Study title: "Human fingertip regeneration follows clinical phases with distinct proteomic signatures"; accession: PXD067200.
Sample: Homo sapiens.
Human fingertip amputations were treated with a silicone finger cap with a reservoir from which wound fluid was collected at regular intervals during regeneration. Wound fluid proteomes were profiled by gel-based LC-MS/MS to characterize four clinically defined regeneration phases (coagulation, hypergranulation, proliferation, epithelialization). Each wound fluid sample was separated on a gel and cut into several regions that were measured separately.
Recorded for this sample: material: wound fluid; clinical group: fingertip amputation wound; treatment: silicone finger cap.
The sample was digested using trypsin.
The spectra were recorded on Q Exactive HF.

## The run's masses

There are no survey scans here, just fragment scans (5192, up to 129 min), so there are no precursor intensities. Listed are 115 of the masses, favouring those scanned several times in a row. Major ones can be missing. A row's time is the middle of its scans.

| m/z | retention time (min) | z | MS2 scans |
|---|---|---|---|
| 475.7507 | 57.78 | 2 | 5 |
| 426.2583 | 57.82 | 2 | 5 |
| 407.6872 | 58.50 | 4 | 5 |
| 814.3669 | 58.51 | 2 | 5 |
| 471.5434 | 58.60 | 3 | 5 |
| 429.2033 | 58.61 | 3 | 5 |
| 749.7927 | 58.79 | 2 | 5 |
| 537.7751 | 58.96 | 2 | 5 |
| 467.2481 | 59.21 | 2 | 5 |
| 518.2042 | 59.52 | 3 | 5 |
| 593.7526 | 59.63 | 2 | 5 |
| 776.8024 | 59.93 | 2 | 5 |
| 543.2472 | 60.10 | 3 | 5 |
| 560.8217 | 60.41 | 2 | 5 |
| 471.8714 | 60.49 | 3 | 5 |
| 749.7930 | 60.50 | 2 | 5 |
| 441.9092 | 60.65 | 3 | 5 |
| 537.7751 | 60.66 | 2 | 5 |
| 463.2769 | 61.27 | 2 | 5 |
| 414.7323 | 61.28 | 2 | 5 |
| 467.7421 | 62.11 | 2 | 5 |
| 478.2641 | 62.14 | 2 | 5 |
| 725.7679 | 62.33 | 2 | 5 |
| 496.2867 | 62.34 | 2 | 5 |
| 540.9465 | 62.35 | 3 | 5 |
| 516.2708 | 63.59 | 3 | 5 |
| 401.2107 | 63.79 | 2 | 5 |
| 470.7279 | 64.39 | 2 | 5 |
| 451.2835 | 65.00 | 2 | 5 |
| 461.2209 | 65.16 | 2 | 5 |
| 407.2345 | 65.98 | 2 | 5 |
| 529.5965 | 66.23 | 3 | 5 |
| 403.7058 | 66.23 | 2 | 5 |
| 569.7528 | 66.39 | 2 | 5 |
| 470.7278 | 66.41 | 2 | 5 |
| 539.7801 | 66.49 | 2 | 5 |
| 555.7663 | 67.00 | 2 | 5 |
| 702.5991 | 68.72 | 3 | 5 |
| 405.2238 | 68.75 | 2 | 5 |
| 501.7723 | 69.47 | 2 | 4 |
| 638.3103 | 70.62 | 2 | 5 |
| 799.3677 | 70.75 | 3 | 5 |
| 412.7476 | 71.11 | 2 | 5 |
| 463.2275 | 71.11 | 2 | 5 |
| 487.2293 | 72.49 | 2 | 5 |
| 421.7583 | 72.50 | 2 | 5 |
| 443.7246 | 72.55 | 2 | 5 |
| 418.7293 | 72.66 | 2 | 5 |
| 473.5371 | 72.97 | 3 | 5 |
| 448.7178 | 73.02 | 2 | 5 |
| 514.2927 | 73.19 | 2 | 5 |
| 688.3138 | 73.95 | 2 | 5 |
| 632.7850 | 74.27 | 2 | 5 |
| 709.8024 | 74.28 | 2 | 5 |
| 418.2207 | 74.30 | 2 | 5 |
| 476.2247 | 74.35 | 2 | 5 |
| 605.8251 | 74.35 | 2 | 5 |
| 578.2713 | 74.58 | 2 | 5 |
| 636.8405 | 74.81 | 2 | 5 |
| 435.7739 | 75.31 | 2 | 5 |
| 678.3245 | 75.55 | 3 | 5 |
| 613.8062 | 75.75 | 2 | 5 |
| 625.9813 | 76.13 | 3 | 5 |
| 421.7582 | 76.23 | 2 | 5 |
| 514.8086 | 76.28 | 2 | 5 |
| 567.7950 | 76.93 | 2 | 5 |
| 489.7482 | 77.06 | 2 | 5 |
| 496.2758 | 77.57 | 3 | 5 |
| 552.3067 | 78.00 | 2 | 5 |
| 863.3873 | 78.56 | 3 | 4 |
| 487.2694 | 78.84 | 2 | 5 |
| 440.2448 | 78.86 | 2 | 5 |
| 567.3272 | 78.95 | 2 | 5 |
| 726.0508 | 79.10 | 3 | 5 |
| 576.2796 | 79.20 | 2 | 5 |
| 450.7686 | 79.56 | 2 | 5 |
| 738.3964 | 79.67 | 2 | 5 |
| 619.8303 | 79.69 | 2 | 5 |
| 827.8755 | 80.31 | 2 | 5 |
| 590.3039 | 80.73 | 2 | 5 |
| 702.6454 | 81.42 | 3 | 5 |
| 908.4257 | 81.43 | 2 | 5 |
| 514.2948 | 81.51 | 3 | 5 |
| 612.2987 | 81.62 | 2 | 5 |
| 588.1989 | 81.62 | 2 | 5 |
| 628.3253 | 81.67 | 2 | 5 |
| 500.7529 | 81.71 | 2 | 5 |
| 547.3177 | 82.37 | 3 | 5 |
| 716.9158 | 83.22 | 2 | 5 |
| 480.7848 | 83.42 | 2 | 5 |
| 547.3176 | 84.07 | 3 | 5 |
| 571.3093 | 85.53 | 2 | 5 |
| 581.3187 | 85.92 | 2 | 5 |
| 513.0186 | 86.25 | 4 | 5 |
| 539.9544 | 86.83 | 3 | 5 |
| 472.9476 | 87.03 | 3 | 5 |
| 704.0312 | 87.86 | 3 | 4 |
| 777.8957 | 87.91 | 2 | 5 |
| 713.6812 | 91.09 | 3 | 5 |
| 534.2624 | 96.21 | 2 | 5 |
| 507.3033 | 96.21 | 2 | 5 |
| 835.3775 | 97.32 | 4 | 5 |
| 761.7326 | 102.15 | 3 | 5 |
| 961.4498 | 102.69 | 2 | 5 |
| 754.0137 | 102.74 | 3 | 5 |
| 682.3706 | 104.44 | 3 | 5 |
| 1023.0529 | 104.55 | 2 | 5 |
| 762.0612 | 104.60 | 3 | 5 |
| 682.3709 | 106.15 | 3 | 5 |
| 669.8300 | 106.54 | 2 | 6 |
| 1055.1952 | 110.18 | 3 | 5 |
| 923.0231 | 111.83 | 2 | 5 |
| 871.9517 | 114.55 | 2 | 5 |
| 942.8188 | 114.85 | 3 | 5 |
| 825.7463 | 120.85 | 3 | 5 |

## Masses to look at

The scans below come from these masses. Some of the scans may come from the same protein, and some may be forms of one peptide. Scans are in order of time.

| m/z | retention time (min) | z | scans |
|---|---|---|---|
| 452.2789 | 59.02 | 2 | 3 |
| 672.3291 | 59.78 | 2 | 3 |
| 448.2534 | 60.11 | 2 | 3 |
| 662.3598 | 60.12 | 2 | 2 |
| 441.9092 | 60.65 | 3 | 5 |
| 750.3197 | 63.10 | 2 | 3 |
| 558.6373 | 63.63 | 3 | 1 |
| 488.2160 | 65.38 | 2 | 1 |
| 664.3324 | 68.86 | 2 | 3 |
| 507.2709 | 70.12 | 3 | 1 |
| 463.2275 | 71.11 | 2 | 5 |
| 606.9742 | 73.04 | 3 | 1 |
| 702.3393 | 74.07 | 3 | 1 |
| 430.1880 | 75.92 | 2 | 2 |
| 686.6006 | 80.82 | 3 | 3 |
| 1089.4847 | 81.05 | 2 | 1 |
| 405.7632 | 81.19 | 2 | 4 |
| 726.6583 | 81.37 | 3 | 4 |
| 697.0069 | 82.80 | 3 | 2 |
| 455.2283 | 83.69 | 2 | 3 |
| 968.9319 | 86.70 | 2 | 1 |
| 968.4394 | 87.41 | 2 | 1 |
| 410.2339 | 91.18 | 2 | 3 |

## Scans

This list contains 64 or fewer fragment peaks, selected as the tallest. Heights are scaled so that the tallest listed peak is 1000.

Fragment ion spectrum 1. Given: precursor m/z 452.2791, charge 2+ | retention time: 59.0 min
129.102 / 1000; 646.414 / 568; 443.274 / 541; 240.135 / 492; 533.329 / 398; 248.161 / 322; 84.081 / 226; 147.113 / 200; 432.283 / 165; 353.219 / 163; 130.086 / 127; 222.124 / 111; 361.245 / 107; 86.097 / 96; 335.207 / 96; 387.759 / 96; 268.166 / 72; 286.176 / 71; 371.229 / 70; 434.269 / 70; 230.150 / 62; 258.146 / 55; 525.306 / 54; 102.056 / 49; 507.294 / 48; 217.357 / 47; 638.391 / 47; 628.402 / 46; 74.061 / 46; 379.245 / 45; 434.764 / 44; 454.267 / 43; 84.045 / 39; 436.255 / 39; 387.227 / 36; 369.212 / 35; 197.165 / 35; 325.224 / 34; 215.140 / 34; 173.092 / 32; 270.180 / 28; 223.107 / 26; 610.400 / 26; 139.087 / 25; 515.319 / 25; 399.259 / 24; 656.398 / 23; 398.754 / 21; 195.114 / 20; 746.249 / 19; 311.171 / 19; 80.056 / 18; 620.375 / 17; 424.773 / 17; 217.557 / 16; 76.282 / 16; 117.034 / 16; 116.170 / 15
Top candidate: EKLTALTK - 99%
Annotation: 147.113 y1; 248.161 y2; 361.245 y3; 432.283 y4; 533.329 y5; 646.414 y6; 387.759 y7^2; 258.146 b2; 371.229 b3; 656.398 b6; 129.102 y1-18; 130.086 y1-17; 515.319 y5-18; 628.402 y6-18; 379.245 y7-17^2; 240.135 b2-18; 353.219 b3-18; 454.267 b4-18; 525.306 b5-18; 638.391 b6-18; 102.056 a1; 230.150 a2; 443.274 precursor-18^2; 173.092 TA internal; 215.140 LT internal; 268.166 LTA-18 internal; 286.176 LTA internal; 387.227 TALT internal; 399.259 LTAL internal; 74.061 Imm-T; 84.045 Imm-E-18; 84.081 Imm-K-17; 86.097 Imm-L/I

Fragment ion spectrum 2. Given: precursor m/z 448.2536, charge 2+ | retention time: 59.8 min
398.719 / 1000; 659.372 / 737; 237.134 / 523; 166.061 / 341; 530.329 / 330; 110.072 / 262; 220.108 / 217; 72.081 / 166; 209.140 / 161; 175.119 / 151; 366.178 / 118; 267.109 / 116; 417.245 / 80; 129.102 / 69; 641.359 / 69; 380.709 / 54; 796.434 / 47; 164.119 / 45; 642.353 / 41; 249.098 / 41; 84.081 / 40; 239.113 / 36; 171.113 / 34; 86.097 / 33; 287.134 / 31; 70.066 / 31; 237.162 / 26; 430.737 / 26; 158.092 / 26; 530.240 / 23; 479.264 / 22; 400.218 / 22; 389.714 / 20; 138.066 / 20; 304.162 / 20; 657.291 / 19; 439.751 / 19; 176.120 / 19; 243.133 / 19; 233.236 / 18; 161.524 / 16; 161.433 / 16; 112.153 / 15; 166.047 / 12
Top candidate: VHELIER - 99%
Annotation: 175.119 y1; 304.162 y2; 417.245 y3; 530.329 y4; 659.372 y5; 796.434 y6; 398.719 y6^2; 237.134 b2; 366.178 b3; 479.264 b4; 158.092 y1-17; 287.134 y2-17; 400.218 y3-17; 641.359 y5-18; 389.714 y6-18^2; 209.140 a2; 239.113 HE-28 internal; 243.133 EL internal; 249.098 HE-18 internal; 267.109 HE internal; 72.081 Imm-V; 86.097 Imm-L/I; 110.072 Imm-H; 176.120 y1 isotope

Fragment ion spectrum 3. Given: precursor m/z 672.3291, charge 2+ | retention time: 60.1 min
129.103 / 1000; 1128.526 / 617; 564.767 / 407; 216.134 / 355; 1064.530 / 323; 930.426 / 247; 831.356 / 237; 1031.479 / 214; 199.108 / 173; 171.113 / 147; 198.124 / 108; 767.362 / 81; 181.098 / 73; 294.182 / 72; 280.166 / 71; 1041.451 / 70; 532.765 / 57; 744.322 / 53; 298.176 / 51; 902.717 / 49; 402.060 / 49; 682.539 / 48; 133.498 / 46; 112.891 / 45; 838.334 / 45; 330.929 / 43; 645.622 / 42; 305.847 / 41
Top candidate: SKPTVSSSM[+15.9949]EFK - 99%
Annotation: 294.182 y2; 744.322 y6; 831.356 y7; 930.426 y8; 1031.479 y9; 1128.526 y10; 564.767 y10^2; 216.134 b2; 129.103 y1-18; 767.362 y7-64; 1064.530 y10-64; 532.765 y10-64^2; 198.124 b2-18; 199.108 b2-17; 280.166 PTV-18 internal; 298.176 PTV internal

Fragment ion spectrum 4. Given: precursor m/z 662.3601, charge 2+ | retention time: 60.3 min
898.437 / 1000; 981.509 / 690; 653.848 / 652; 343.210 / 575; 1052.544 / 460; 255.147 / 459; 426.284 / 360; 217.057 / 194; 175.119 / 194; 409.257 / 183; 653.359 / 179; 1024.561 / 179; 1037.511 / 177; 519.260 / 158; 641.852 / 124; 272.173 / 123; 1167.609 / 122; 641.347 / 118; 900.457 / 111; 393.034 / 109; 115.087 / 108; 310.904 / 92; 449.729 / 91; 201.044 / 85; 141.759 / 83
Top candidate: LGVRPSQGGEAPR - 90%
Annotation: 175.119 y1; 272.173 y2; 343.210 y3; 898.437 y9; 449.729 y9^2; 426.284 b4; 981.509 b10; 1052.544 b11; 255.147 y2-17; 1037.511 y10-17; 519.260 y10-17^2; 409.257 b4-17; 1024.561 a11; 653.359 precursor-18^2; 653.848 precursor-17^2

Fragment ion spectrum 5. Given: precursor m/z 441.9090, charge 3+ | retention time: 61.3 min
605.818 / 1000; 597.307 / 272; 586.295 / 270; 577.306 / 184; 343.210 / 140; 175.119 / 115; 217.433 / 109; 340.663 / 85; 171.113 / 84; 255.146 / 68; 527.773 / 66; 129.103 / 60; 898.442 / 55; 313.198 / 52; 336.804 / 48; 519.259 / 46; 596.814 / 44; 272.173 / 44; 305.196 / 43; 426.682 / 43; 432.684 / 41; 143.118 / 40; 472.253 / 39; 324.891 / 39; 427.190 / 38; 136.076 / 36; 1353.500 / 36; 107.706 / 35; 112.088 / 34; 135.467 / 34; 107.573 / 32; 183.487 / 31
Same neutral mass as scan 4, at another charge. The peaks in common include scan 4's y1, y2, y3 and y9.
Top candidate: LGVRPSQGGEAPR - 99%
Annotation: 175.119 y1; 272.173 y2; 343.210 y3; 472.253 y4; 586.295 y6; 898.442 y9; 527.773 y10^2; 577.306 y11^2; 605.818 y12^2; 171.113 b2; 255.146 y2-17; 519.259 y10-17^2; 596.814 y12-18^2; 597.307 y12-17^2; 143.118 a2; 313.198 GVR internal; 112.088 Imm-R-17

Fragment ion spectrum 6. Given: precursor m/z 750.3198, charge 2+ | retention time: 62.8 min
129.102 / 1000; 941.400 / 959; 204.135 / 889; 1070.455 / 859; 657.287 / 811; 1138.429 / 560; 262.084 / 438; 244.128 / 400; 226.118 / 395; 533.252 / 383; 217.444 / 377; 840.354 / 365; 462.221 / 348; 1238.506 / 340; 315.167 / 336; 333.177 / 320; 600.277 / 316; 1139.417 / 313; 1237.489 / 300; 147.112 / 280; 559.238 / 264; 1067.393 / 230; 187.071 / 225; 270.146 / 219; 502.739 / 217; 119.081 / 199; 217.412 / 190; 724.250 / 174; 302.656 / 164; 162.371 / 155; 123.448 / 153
Top candidate: ADDKETC[+57.0215]FAEEGK - 99%
Annotation: 147.112 y1; 204.135 y2; 333.177 y3; 462.221 y4; 533.252 y5; 840.354 y7; 941.400 y8; 1070.455 y9; 657.287 y11^2; 187.071 b2; 559.238 b5; 129.102 y1-18; 315.167 y3-18; 244.128 DK internal; 262.084 TC[+57.0215] internal

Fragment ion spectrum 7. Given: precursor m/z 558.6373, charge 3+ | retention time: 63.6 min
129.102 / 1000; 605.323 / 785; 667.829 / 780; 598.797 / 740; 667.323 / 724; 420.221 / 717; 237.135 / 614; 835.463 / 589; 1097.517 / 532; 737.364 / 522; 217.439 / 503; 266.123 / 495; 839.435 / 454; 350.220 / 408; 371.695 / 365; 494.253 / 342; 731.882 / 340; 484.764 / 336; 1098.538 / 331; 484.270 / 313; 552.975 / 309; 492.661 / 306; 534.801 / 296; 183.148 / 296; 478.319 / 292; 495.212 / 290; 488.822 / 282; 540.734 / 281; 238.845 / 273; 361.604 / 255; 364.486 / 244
Top candidate: unidentified

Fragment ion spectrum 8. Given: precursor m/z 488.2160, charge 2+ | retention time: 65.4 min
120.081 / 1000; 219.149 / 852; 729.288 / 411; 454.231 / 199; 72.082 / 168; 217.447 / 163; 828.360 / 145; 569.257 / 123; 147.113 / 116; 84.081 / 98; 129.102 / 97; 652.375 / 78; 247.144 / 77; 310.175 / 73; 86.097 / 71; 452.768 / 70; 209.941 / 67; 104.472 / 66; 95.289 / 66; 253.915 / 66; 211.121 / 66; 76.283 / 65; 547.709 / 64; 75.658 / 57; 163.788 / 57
Top candidate: FVC[+57.0215]N[+0.9840]SGYK - 99%
Annotation: 147.113 y1; 310.175 y2; 454.231 y4; 569.257 y5; 729.288 y6; 828.360 y7; 247.144 b2; 129.102 y1-18; 219.149 a2; 72.082 Imm-V; 84.081 Imm-K-17; 120.081 Imm-F

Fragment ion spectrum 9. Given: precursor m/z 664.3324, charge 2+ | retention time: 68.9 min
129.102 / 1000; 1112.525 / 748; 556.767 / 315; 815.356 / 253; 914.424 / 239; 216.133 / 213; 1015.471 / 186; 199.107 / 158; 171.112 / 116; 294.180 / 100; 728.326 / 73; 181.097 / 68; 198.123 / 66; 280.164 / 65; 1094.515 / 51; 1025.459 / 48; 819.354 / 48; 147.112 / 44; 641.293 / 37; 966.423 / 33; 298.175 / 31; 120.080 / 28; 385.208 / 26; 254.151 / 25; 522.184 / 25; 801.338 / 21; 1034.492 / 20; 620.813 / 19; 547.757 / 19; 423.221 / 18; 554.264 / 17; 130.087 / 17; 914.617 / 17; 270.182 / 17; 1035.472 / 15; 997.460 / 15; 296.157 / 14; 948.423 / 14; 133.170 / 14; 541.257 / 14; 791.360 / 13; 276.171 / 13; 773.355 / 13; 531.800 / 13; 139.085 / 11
Against scan 3, the neutral mass is about 15.99 Da lighter. Recurring here: scan 3's b2 and y2. Shifted by that mass: scan 3's y6 to 728.326, y7 to 815.356, y8 to 914.424, y9 to 1015.471, y10 to 1112.525.
Top candidate: SKPTVSSSMEFK - 99%
Annotation: 147.112 y1; 294.180 y2; 423.221 y3; 554.264 y4; 641.293 y5; 728.326 y6; 815.356 y7; 914.424 y8; 1015.471 y9; 1112.525 y10; 556.767 y10^2; 620.813 y11^2; 216.133 b2; 129.102 y1-18; 130.087 y1-17; 276.171 y2-18; 997.460 y9-18; 1094.515 y10-18; 547.757 y10-18^2; 198.123 b2-18; 199.107 b2-17; 296.157 b3-17; 280.164 PTV-18 internal; 298.175 PTV internal; 385.208 PTVS internal; 120.080 Imm-F

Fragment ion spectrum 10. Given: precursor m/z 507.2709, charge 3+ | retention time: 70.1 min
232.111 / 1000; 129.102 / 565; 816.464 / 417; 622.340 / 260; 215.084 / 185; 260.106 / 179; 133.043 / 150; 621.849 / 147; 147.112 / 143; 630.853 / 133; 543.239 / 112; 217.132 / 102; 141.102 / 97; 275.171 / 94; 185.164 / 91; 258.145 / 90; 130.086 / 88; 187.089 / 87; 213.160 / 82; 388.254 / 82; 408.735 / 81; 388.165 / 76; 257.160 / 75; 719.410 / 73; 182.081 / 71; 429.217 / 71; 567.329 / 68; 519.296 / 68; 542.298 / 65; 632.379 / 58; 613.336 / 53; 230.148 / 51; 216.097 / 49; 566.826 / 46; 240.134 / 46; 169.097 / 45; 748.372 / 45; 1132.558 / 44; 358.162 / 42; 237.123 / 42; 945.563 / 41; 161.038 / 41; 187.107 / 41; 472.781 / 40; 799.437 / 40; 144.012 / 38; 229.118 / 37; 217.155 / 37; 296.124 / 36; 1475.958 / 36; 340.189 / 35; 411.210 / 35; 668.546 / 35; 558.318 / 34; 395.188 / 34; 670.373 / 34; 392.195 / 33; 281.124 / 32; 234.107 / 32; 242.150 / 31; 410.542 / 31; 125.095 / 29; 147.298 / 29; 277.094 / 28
Top candidate: C[+57.0215]VQSTKPSLMIQK - 99%
Annotation: 147.112 y1; 275.171 y2; 388.254 y3; 519.296 y4; 632.379 y5; 719.410 y6; 816.464 y7; 408.735 y7^2; 472.781 y8^2; 566.826 y10^2; 630.853 y11^2; 260.106 b2; 388.165 b3; 1132.558 b10; 129.102 y1-18; 130.086 y1-17; 257.160 y2-18; 258.145 y2-17; 799.437 y7-17; 621.849 y11-18^2; 622.340 y11-17^2; 392.195 b7-18^2; 133.043 a1; 232.111 a2; 216.097 QS internal; 230.148 TK internal; 242.150 IQ internal; 429.217 PSLM internal; 542.298 PSLMI internal

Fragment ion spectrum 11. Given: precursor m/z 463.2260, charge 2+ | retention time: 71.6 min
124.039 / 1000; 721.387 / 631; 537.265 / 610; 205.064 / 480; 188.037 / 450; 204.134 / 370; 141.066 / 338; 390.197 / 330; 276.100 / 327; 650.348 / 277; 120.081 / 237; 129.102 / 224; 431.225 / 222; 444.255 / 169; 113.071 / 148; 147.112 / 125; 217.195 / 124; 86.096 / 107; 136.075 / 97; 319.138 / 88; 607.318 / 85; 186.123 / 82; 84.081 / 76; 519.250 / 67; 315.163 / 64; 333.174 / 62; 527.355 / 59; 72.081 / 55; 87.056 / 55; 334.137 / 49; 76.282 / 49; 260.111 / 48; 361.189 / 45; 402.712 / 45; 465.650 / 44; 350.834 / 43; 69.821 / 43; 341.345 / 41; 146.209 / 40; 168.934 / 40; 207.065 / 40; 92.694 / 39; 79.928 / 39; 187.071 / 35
Top candidate: GM[+15.9949]ALFGEGK - 99%
Annotation: 147.112 y1; 204.134 y2; 333.174 y3; 390.197 y4; 537.265 y5; 650.348 y6; 721.387 y7; 205.064 b2; 276.100 b3; 129.102 y1-18; 186.123 y2-18; 315.163 y3-18; 519.250 y5-18; 141.066 b2-64; 431.225 precursor-64^2; 187.071 GE internal; 334.137 FGE internal; 84.081 Imm-K-17; 86.096 Imm-L/I; 120.081 Imm-F

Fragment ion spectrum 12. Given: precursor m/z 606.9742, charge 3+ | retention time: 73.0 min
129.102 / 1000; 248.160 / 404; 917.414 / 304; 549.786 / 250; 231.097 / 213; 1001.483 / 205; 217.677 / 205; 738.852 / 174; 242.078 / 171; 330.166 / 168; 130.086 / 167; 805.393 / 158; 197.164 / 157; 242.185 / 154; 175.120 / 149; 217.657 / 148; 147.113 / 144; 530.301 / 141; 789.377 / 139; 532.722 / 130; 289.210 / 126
Top candidate: KITEVALM[+15.9949]GHLSC[+57.0215]DTK - 90%
Annotation: 147.113 y1; 248.160 y2; 917.414 y8; 532.722 y9^2; 738.852 y13^2; 789.377 y14^2; 242.185 b2; 129.102 y1-18; 130.086 y1-17; 330.166 TEV internal

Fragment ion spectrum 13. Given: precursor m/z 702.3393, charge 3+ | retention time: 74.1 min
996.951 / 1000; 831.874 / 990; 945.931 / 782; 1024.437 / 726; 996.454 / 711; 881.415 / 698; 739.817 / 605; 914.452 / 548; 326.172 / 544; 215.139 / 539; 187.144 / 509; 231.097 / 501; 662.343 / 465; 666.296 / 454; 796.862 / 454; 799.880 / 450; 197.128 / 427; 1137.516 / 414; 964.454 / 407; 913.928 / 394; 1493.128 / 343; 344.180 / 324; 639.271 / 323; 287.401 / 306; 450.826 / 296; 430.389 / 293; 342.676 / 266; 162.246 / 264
Top candidate: ITEVALM[+15.9949]GHLSC[+57.0215]DTKEER - 99%
Annotation: 662.343 y5; 1024.437 y8; 1137.516 y9; 666.296 y11^2; 739.817 y12^2; 831.874 y14^2; 881.415 y15^2; 945.931 y16^2; 996.454 y17^2; 215.139 b2; 344.180 b3; 799.880 y14-64^2; 913.928 y16-64^2; 964.454 y17-64^2; 197.128 b2-18; 326.172 b3-18; 187.144 a2; 231.097 TE internal; 996.951 y17^2 isotope

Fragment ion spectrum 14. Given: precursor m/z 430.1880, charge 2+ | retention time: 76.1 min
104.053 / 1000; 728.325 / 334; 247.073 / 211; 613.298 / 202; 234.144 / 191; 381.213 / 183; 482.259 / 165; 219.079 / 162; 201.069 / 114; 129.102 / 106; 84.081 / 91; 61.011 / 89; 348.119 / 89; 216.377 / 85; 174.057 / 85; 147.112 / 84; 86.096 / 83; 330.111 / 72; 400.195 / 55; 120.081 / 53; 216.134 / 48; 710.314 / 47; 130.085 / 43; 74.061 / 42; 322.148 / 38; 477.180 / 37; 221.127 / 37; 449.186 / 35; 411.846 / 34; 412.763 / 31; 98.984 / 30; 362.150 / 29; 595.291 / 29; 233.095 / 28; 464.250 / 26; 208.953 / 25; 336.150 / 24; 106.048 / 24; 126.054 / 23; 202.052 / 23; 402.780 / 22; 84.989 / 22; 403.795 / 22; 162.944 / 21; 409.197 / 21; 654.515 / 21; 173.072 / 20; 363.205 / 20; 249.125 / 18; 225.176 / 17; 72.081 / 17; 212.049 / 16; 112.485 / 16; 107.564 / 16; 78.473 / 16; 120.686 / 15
Top candidate: MDMTFSK - 99%
Annotation: 147.112 y1; 234.144 y2; 381.213 y3; 482.259 y4; 613.298 y5; 728.325 y6; 247.073 b2; 129.102 y1-18; 130.085 y1-17; 216.134 y2-18; 363.205 y3-18; 464.250 y4-18; 595.291 y5-18; 710.314 y6-18; 219.079 a2; 233.095 MT internal; 330.111 DMT-18 internal; 348.119 DMT internal; 74.061 Imm-T; 84.081 Imm-K-17; 104.053 Imm-M; 120.081 Imm-F

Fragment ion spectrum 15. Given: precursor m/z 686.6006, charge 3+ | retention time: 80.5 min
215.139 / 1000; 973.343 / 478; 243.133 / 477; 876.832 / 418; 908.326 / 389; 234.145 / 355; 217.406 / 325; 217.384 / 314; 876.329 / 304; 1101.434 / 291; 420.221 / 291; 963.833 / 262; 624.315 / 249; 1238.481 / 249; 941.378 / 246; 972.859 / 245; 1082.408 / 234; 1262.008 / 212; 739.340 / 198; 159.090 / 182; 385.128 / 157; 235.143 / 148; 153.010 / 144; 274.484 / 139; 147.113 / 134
Top candidate: IEGDEEM[+15.9949]HC[+57.0215]SDDGFWSK - 99%
Annotation: 147.113 y1; 234.145 y2; 420.221 y3; 624.315 y5; 739.340 y6; 1101.434 y9; 1238.481 y10; 908.326 y15^2; 972.859 y16^2; 243.133 b2; 876.329 y15-64^2; 963.833 y16-18^2; 215.139 a2; 385.128 HC[+57.0215]S internal; 159.090 Imm-W; 876.832 y15-64^2 isotope

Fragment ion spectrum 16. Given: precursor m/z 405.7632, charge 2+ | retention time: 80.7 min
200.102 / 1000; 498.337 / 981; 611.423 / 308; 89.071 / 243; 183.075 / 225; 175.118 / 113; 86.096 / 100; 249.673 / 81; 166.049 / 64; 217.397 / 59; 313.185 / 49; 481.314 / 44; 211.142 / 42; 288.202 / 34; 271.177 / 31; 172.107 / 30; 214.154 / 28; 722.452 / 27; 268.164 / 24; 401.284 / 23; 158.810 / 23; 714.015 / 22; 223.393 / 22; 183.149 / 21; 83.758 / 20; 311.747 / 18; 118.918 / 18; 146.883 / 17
Top candidate: AQIPILR - 99%
Annotation: 175.118 y1; 288.202 y2; 401.284 y3; 498.337 y4; 249.673 y4^2; 611.423 y5; 200.102 b2; 313.185 b3; 271.177 y2-17; 481.314 y4-17; 722.452 y6-17; 183.075 b2-17; 172.107 a2; 183.149 IP-28 internal; 211.142 IP internal; 86.096 Imm-L/I

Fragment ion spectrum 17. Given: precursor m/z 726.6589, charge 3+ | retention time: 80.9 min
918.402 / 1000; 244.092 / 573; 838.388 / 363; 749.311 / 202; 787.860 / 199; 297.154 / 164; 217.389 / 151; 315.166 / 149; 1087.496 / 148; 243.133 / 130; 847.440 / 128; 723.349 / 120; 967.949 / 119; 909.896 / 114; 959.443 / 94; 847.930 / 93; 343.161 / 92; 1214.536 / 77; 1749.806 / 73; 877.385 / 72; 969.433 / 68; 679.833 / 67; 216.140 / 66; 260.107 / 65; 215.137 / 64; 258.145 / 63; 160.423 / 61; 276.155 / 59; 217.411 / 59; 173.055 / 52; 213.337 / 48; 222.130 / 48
Top candidate: GDAVC[+57.0215]TESGWRPLPSC[+57.0215]EEK - 99%
Annotation: 276.155 y2; 749.311 y6; 959.443 y8; 679.833 y11^2; 723.349 y12^2; 787.860 y13^2; 838.388 y14^2; 918.402 y15^2; 967.949 y16^2; 173.055 b2; 244.092 b3; 343.161 b4; 258.145 y2-18; 909.896 y15-17^2; 315.166 a4; 260.107 VC[+57.0215] internal

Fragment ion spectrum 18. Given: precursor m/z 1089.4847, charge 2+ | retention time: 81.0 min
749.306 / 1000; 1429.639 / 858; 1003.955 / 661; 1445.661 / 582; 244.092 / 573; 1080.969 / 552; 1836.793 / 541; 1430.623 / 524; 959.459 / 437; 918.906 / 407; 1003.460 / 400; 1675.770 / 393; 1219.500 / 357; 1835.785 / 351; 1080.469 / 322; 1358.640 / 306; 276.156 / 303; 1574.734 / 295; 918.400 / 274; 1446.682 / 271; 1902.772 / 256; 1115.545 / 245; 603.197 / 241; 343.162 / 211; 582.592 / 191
Same neutral mass as scan 17, in a different charge state and at about the same time. Recurring here: that scan's b3, b4, y2, y6, y8 and y15^2.
Top candidate: GDAVC[+57.0215]TESGWRPLPSC[+57.0215]EEK - 99%
Annotation: 276.156 y2; 749.306 y6; 959.459 y8; 1115.545 y9; 1358.640 y11; 1445.661 y12; 1574.734 y13; 1675.770 y14; 1835.785 y15; 918.400 y15^2; 1003.460 y17^2; 244.092 b3; 343.162 b4; 1219.500 b11; 1429.639 b13; 1902.772 b17; 1080.469 precursor-18^2; 1080.969 precursor-17^2; 918.906 y15^2 isotope; 1003.955 y17^2 isotope; 1836.793 y15 isotope

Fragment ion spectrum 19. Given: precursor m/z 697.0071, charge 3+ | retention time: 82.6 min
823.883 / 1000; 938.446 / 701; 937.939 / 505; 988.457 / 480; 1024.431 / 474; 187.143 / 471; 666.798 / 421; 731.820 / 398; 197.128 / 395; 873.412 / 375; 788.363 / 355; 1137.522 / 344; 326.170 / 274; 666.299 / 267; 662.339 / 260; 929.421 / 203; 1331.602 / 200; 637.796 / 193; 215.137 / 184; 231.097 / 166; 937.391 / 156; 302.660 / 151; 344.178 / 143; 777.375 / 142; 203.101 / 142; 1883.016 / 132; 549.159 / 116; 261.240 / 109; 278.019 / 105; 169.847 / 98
Against scan 13, the neutral mass is about 16.00 Da lighter. Shared peaks include that scan's b2, b3, y5, y8, y9 and y11^2. Shifted by that mass, divided by the ion's charge: scan 13's y12^2 to 731.820, y14^2 to 823.883, y15^2 to 873.412, y16^2 to 937.939, y17^2 to 988.457.
Top candidate: ITEVALMGHLSC[+57.0215]DTKEER - 99%
Annotation: 662.339 y5; 777.375 y6; 937.391 y7; 1024.431 y8; 1137.522 y9; 637.796 y10^2; 1331.602 y11; 666.299 y11^2; 731.820 y12^2; 788.363 y13^2; 823.883 y14^2; 873.412 y15^2; 937.939 y16^2; 988.457 y17^2; 215.137 b2; 344.178 b3; 929.421 y16-17^2; 197.128 b2-18; 326.170 b3-18; 187.143 a2; 203.101 TE-28 internal; 231.097 TE internal; 666.798 y11^2 isotope; 938.446 y16^2 isotope

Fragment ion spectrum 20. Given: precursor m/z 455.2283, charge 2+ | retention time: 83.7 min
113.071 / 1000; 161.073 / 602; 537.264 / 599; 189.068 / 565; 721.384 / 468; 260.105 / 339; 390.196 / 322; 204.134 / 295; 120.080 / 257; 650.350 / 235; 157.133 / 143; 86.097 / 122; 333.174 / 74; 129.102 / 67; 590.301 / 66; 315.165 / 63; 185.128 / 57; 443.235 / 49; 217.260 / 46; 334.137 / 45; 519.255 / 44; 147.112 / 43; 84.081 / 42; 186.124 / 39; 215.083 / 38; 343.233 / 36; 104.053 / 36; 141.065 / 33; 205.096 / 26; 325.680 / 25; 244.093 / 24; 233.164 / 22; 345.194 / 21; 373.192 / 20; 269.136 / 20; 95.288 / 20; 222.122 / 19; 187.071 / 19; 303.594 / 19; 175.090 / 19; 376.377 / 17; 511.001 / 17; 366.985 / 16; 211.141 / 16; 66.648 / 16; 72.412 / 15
Against scan 11, this peptide measures about 16.00 Da lighter. The peaks in common include that scan's y1, y2, y3, y4, y5, y6 and y7. Moved by the same mass: that scan's b2 to 189.068, b3 to 260.105.
Top candidate: GMALFGEGK - 99%
Annotation: 147.112 y1; 204.134 y2; 333.174 y3; 390.196 y4; 537.264 y5; 269.136 y5^2; 650.350 y6; 325.680 y6^2; 721.384 y7; 189.068 b2; 260.105 b3; 373.192 b4; 129.102 y1-18; 186.124 y2-18; 315.165 y3-18; 519.255 y5-18; 161.073 a2; 345.194 a4; 157.133 AL-28 internal; 185.128 AL internal; 187.071 GE internal; 205.096 FG internal; 244.093 GEG internal; 334.137 FGE internal; 84.081 Imm-K-17; 86.097 Imm-L/I; 104.053 Imm-M; 120.080 Imm-F

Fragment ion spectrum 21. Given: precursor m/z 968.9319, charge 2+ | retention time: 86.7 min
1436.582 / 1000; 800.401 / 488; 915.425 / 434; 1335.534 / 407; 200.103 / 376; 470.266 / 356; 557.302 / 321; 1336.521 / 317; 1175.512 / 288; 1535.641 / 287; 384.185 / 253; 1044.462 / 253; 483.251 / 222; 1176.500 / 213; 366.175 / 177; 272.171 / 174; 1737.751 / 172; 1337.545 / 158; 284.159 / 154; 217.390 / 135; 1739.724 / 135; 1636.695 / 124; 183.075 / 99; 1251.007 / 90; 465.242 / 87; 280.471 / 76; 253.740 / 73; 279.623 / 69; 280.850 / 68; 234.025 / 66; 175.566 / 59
Top candidate: AQTTVTC[+57.0215]MEN[+0.9840]GWSPTPR - 99%
Annotation: 272.171 y2; 470.266 y4; 557.302 y5; 800.401 y7; 915.425 y8; 1044.462 y9; 1175.512 y10; 1335.534 y11; 1436.582 y12; 1535.641 y13; 1636.695 y14; 1737.751 y15; 200.103 b2; 183.075 b2-17; 384.185 b4-18; 483.251 b5-18

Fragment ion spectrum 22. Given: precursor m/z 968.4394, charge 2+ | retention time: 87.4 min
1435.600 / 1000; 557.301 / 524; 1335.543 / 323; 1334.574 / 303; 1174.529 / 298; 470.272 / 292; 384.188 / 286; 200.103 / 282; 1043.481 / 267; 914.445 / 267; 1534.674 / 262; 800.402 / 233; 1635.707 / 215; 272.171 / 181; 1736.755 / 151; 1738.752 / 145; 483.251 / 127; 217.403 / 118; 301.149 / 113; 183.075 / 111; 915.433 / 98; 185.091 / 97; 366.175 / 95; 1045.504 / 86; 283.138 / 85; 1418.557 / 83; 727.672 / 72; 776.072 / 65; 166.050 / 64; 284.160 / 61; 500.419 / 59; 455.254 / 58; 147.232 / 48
Against scan 21, the neutral mass is about 0.99 Da lighter. Shared peaks include scan 21's b2, y2, y4, y5 and y7. Moved by the same mass: scan 21's y8 to 914.445, y9 to 1043.481, y10 to 1174.529, y11 to 1334.574, y12 to 1435.600.
Top candidate: AQTTVTC[+57.0215]MENGWSPTPR - 99%
Annotation: 272.171 y2; 470.272 y4; 557.301 y5; 800.402 y7; 914.445 y8; 1043.481 y9; 1174.529 y10; 1334.574 y11; 1435.600 y12; 1534.674 y13; 1635.707 y14; 1736.755 y15; 200.103 b2; 301.149 b3; 183.075 b2-17; 283.138 b3-18; 384.188 b4-18; 483.251 b5-18; 185.091 SP internal

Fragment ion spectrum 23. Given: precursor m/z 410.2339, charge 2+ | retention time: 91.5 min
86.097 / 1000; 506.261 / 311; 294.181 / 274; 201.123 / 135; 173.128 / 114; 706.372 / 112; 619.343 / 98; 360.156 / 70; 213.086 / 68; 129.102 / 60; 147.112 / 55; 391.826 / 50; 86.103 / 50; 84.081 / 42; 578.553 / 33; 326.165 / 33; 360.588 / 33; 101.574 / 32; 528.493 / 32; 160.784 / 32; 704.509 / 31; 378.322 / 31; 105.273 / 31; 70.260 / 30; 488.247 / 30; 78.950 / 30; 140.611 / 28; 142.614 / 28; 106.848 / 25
Top candidate: LSLPDFK - 99%
Annotation: 147.112 y1; 294.181 y2; 506.261 y4; 619.343 y5; 706.372 y6; 201.123 b2; 129.102 y1-18; 488.247 y4-18; 173.128 a2; 213.086 PD internal; 360.156 PDF internal; 84.081 Imm-K-17; 86.097 Imm-L/I

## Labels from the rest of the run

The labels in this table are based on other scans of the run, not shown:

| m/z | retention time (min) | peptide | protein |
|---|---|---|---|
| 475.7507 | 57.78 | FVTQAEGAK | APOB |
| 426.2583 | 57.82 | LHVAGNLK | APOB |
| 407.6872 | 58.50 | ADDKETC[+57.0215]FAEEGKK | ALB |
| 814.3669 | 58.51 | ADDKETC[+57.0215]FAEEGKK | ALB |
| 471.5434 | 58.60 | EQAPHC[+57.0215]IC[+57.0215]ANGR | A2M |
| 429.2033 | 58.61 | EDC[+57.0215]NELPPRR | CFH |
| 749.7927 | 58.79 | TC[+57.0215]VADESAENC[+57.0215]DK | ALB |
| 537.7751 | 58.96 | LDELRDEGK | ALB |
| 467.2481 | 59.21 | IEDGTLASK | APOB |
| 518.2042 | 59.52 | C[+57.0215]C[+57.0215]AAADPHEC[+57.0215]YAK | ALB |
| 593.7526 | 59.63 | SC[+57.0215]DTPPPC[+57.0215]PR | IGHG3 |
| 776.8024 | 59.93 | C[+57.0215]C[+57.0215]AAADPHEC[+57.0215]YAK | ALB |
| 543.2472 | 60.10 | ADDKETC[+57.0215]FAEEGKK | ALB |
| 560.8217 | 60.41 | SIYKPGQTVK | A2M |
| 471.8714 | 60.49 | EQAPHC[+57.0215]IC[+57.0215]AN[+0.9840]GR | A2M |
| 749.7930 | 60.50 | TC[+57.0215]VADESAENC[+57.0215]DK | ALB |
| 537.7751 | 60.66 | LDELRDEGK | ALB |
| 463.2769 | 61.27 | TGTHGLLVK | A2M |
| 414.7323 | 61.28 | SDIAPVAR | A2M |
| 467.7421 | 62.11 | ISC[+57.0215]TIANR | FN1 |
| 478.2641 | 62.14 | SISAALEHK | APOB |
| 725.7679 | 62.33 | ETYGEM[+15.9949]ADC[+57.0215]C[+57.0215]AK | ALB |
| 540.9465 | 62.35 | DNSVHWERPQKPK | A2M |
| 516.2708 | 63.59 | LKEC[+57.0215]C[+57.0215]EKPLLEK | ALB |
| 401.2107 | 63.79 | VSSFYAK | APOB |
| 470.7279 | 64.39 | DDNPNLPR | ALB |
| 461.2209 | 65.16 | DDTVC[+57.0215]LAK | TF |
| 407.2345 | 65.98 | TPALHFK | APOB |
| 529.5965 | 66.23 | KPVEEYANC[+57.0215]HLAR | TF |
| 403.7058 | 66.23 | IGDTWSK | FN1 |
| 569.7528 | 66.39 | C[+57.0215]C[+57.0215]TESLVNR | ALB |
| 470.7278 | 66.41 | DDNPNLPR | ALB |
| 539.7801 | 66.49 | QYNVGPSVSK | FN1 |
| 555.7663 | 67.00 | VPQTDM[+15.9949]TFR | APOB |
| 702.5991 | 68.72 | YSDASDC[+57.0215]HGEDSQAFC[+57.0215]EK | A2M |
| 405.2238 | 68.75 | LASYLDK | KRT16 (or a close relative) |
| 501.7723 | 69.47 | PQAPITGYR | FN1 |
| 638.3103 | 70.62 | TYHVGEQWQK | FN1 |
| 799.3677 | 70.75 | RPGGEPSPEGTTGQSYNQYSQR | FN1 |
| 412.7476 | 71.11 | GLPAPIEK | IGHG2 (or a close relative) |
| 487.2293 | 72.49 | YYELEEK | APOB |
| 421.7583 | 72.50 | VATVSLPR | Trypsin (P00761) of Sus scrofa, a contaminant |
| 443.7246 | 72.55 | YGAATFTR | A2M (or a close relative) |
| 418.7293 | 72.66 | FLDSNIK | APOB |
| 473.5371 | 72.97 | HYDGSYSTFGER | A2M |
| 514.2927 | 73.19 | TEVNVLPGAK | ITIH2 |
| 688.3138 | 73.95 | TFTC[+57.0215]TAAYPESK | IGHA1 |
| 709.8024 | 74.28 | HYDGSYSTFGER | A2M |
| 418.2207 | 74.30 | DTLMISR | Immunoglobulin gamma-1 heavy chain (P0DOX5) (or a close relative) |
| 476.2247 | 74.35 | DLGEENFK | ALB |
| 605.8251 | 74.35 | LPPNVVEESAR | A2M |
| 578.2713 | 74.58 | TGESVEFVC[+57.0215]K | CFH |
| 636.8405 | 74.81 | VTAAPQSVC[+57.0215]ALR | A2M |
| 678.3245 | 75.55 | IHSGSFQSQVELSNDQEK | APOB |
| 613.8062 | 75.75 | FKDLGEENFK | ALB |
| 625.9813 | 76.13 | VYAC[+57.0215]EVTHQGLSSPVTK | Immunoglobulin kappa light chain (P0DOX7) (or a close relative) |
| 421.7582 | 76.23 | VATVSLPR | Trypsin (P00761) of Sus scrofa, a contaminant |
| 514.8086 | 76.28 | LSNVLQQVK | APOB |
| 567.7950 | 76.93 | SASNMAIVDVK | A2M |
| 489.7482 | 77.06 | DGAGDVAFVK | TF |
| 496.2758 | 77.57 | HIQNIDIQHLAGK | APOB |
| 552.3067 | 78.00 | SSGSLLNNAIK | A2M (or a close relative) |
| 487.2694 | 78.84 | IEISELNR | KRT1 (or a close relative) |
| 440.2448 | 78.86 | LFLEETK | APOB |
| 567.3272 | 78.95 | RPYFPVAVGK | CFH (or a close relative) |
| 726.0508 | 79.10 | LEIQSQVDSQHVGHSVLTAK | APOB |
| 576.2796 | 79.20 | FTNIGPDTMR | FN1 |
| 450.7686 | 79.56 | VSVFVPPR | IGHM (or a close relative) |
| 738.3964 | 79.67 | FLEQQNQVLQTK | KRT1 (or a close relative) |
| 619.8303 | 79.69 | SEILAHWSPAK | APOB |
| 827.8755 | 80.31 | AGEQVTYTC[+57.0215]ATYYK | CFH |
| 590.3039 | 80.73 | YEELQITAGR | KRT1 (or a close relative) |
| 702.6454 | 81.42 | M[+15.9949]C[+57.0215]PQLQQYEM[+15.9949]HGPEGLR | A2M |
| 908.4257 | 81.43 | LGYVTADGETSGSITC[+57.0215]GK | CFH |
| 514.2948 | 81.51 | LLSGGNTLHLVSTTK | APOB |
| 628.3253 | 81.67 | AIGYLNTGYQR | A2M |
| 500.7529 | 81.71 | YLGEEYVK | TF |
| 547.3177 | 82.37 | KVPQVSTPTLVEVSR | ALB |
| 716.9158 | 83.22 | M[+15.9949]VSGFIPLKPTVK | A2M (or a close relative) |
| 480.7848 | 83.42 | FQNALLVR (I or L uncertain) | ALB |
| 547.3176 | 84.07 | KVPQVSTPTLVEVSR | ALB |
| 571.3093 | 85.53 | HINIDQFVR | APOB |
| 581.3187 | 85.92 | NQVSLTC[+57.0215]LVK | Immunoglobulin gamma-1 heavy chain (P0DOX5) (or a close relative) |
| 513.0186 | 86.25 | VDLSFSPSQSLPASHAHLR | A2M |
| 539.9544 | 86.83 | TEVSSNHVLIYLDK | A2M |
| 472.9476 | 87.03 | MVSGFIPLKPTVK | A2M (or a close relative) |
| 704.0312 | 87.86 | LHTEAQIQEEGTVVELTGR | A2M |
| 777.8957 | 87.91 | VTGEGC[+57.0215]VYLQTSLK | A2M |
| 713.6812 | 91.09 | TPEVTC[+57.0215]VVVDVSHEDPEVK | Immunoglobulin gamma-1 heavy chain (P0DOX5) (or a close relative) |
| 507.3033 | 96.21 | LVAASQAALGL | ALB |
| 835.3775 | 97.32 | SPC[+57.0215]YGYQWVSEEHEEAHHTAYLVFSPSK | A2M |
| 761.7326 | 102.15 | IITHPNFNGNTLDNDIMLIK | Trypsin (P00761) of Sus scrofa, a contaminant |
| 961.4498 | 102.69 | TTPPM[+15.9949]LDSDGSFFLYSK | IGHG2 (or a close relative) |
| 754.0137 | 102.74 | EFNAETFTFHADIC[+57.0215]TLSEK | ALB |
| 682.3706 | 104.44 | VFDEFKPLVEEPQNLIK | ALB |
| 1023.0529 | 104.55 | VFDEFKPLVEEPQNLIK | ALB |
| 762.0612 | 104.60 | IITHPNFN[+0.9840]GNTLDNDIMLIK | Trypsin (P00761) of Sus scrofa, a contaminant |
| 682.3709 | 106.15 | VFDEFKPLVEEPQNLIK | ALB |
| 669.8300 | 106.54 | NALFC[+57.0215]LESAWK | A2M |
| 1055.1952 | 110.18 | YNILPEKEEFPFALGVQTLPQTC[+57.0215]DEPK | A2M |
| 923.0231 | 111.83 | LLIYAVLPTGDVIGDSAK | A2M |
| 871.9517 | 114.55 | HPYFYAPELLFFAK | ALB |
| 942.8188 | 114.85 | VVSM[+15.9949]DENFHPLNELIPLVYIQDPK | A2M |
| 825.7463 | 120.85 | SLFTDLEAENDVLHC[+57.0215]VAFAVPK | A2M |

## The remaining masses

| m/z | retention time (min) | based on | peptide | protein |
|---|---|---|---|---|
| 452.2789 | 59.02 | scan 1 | EKLTALTK | APOB |
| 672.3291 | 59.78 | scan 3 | SKPTVSSSM[+15.9949]EFK | APOB |
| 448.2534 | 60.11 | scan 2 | VHELIER | APOB |
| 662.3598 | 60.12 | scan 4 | LGVRPSQGGEAPR | FN1 |
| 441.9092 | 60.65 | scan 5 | LGVRPSQGGEAPR | FN1 |
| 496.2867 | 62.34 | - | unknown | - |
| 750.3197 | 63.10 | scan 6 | ADDKETC[+57.0215]FAEEGK | ALB |
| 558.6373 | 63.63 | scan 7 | unknown | - |
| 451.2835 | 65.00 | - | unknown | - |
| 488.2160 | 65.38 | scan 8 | FVC[+57.0215]N[+0.9840]SGYK | CFH |
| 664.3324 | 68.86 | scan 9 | SKPTVSSSMEFK | APOB |
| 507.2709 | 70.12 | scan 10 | C[+57.0215]VQSTKPSLMIQK | APOB |
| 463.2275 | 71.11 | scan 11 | GM[+15.9949]ALFGEGK | APOB |
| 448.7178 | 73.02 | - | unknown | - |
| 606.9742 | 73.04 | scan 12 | KITEVALM[+15.9949]GHLSC[+57.0215]DTK | APOB |
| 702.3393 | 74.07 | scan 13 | ITEVALM[+15.9949]GHLSC[+57.0215]DTKEER | APOB |
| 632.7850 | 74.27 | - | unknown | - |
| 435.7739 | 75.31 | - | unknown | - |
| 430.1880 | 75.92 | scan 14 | MDMTFSK | APOB |
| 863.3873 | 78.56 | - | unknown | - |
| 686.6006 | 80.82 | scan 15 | IEGDEEM[+15.9949]HC[+57.0215]SDDGFWSK | CFH |
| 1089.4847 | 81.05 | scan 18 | GDAVC[+57.0215]TESGWRPLPSC[+57.0215]EEK | CFH |
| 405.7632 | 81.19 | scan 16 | AQIPILR | APOB |
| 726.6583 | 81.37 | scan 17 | GDAVC[+57.0215]TESGWRPLPSC[+57.0215]EEK | CFH |
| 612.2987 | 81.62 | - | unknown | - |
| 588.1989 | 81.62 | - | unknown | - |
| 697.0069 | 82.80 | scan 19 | ITEVALMGHLSC[+57.0215]DTKEER | APOB |
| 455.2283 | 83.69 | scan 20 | GMALFGEGK | APOB |
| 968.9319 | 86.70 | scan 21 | AQTTVTC[+57.0215]MEN[+0.9840]GWSPTPR | CFH |
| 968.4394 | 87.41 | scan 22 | AQTTVTC[+57.0215]MENGWSPTPR | CFH |
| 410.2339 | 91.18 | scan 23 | LSLPDFK | APOB |
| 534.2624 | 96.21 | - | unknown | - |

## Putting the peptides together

- Scans 1, 2, 3, 9, 10, 11, 12, 13, 14, 16, 19, 20 and 23: 10 peptides of Apolipoprotein B-100 (APOB, P04114). These scans cover residues 513-525, 1100-1118, 1587-1593, 2140-2147, 2341-2347, 3006-3014, 3315-3321, 3431-3437 and 3450-3461 of its 4563 residues.
- Scans 8, 15, 17, 18, 21 and 22: 4 peptides of Complement factor H (CFH, P08603). These scans cover residues 176-200, 247-265 and 425-441 of its 1231 residues.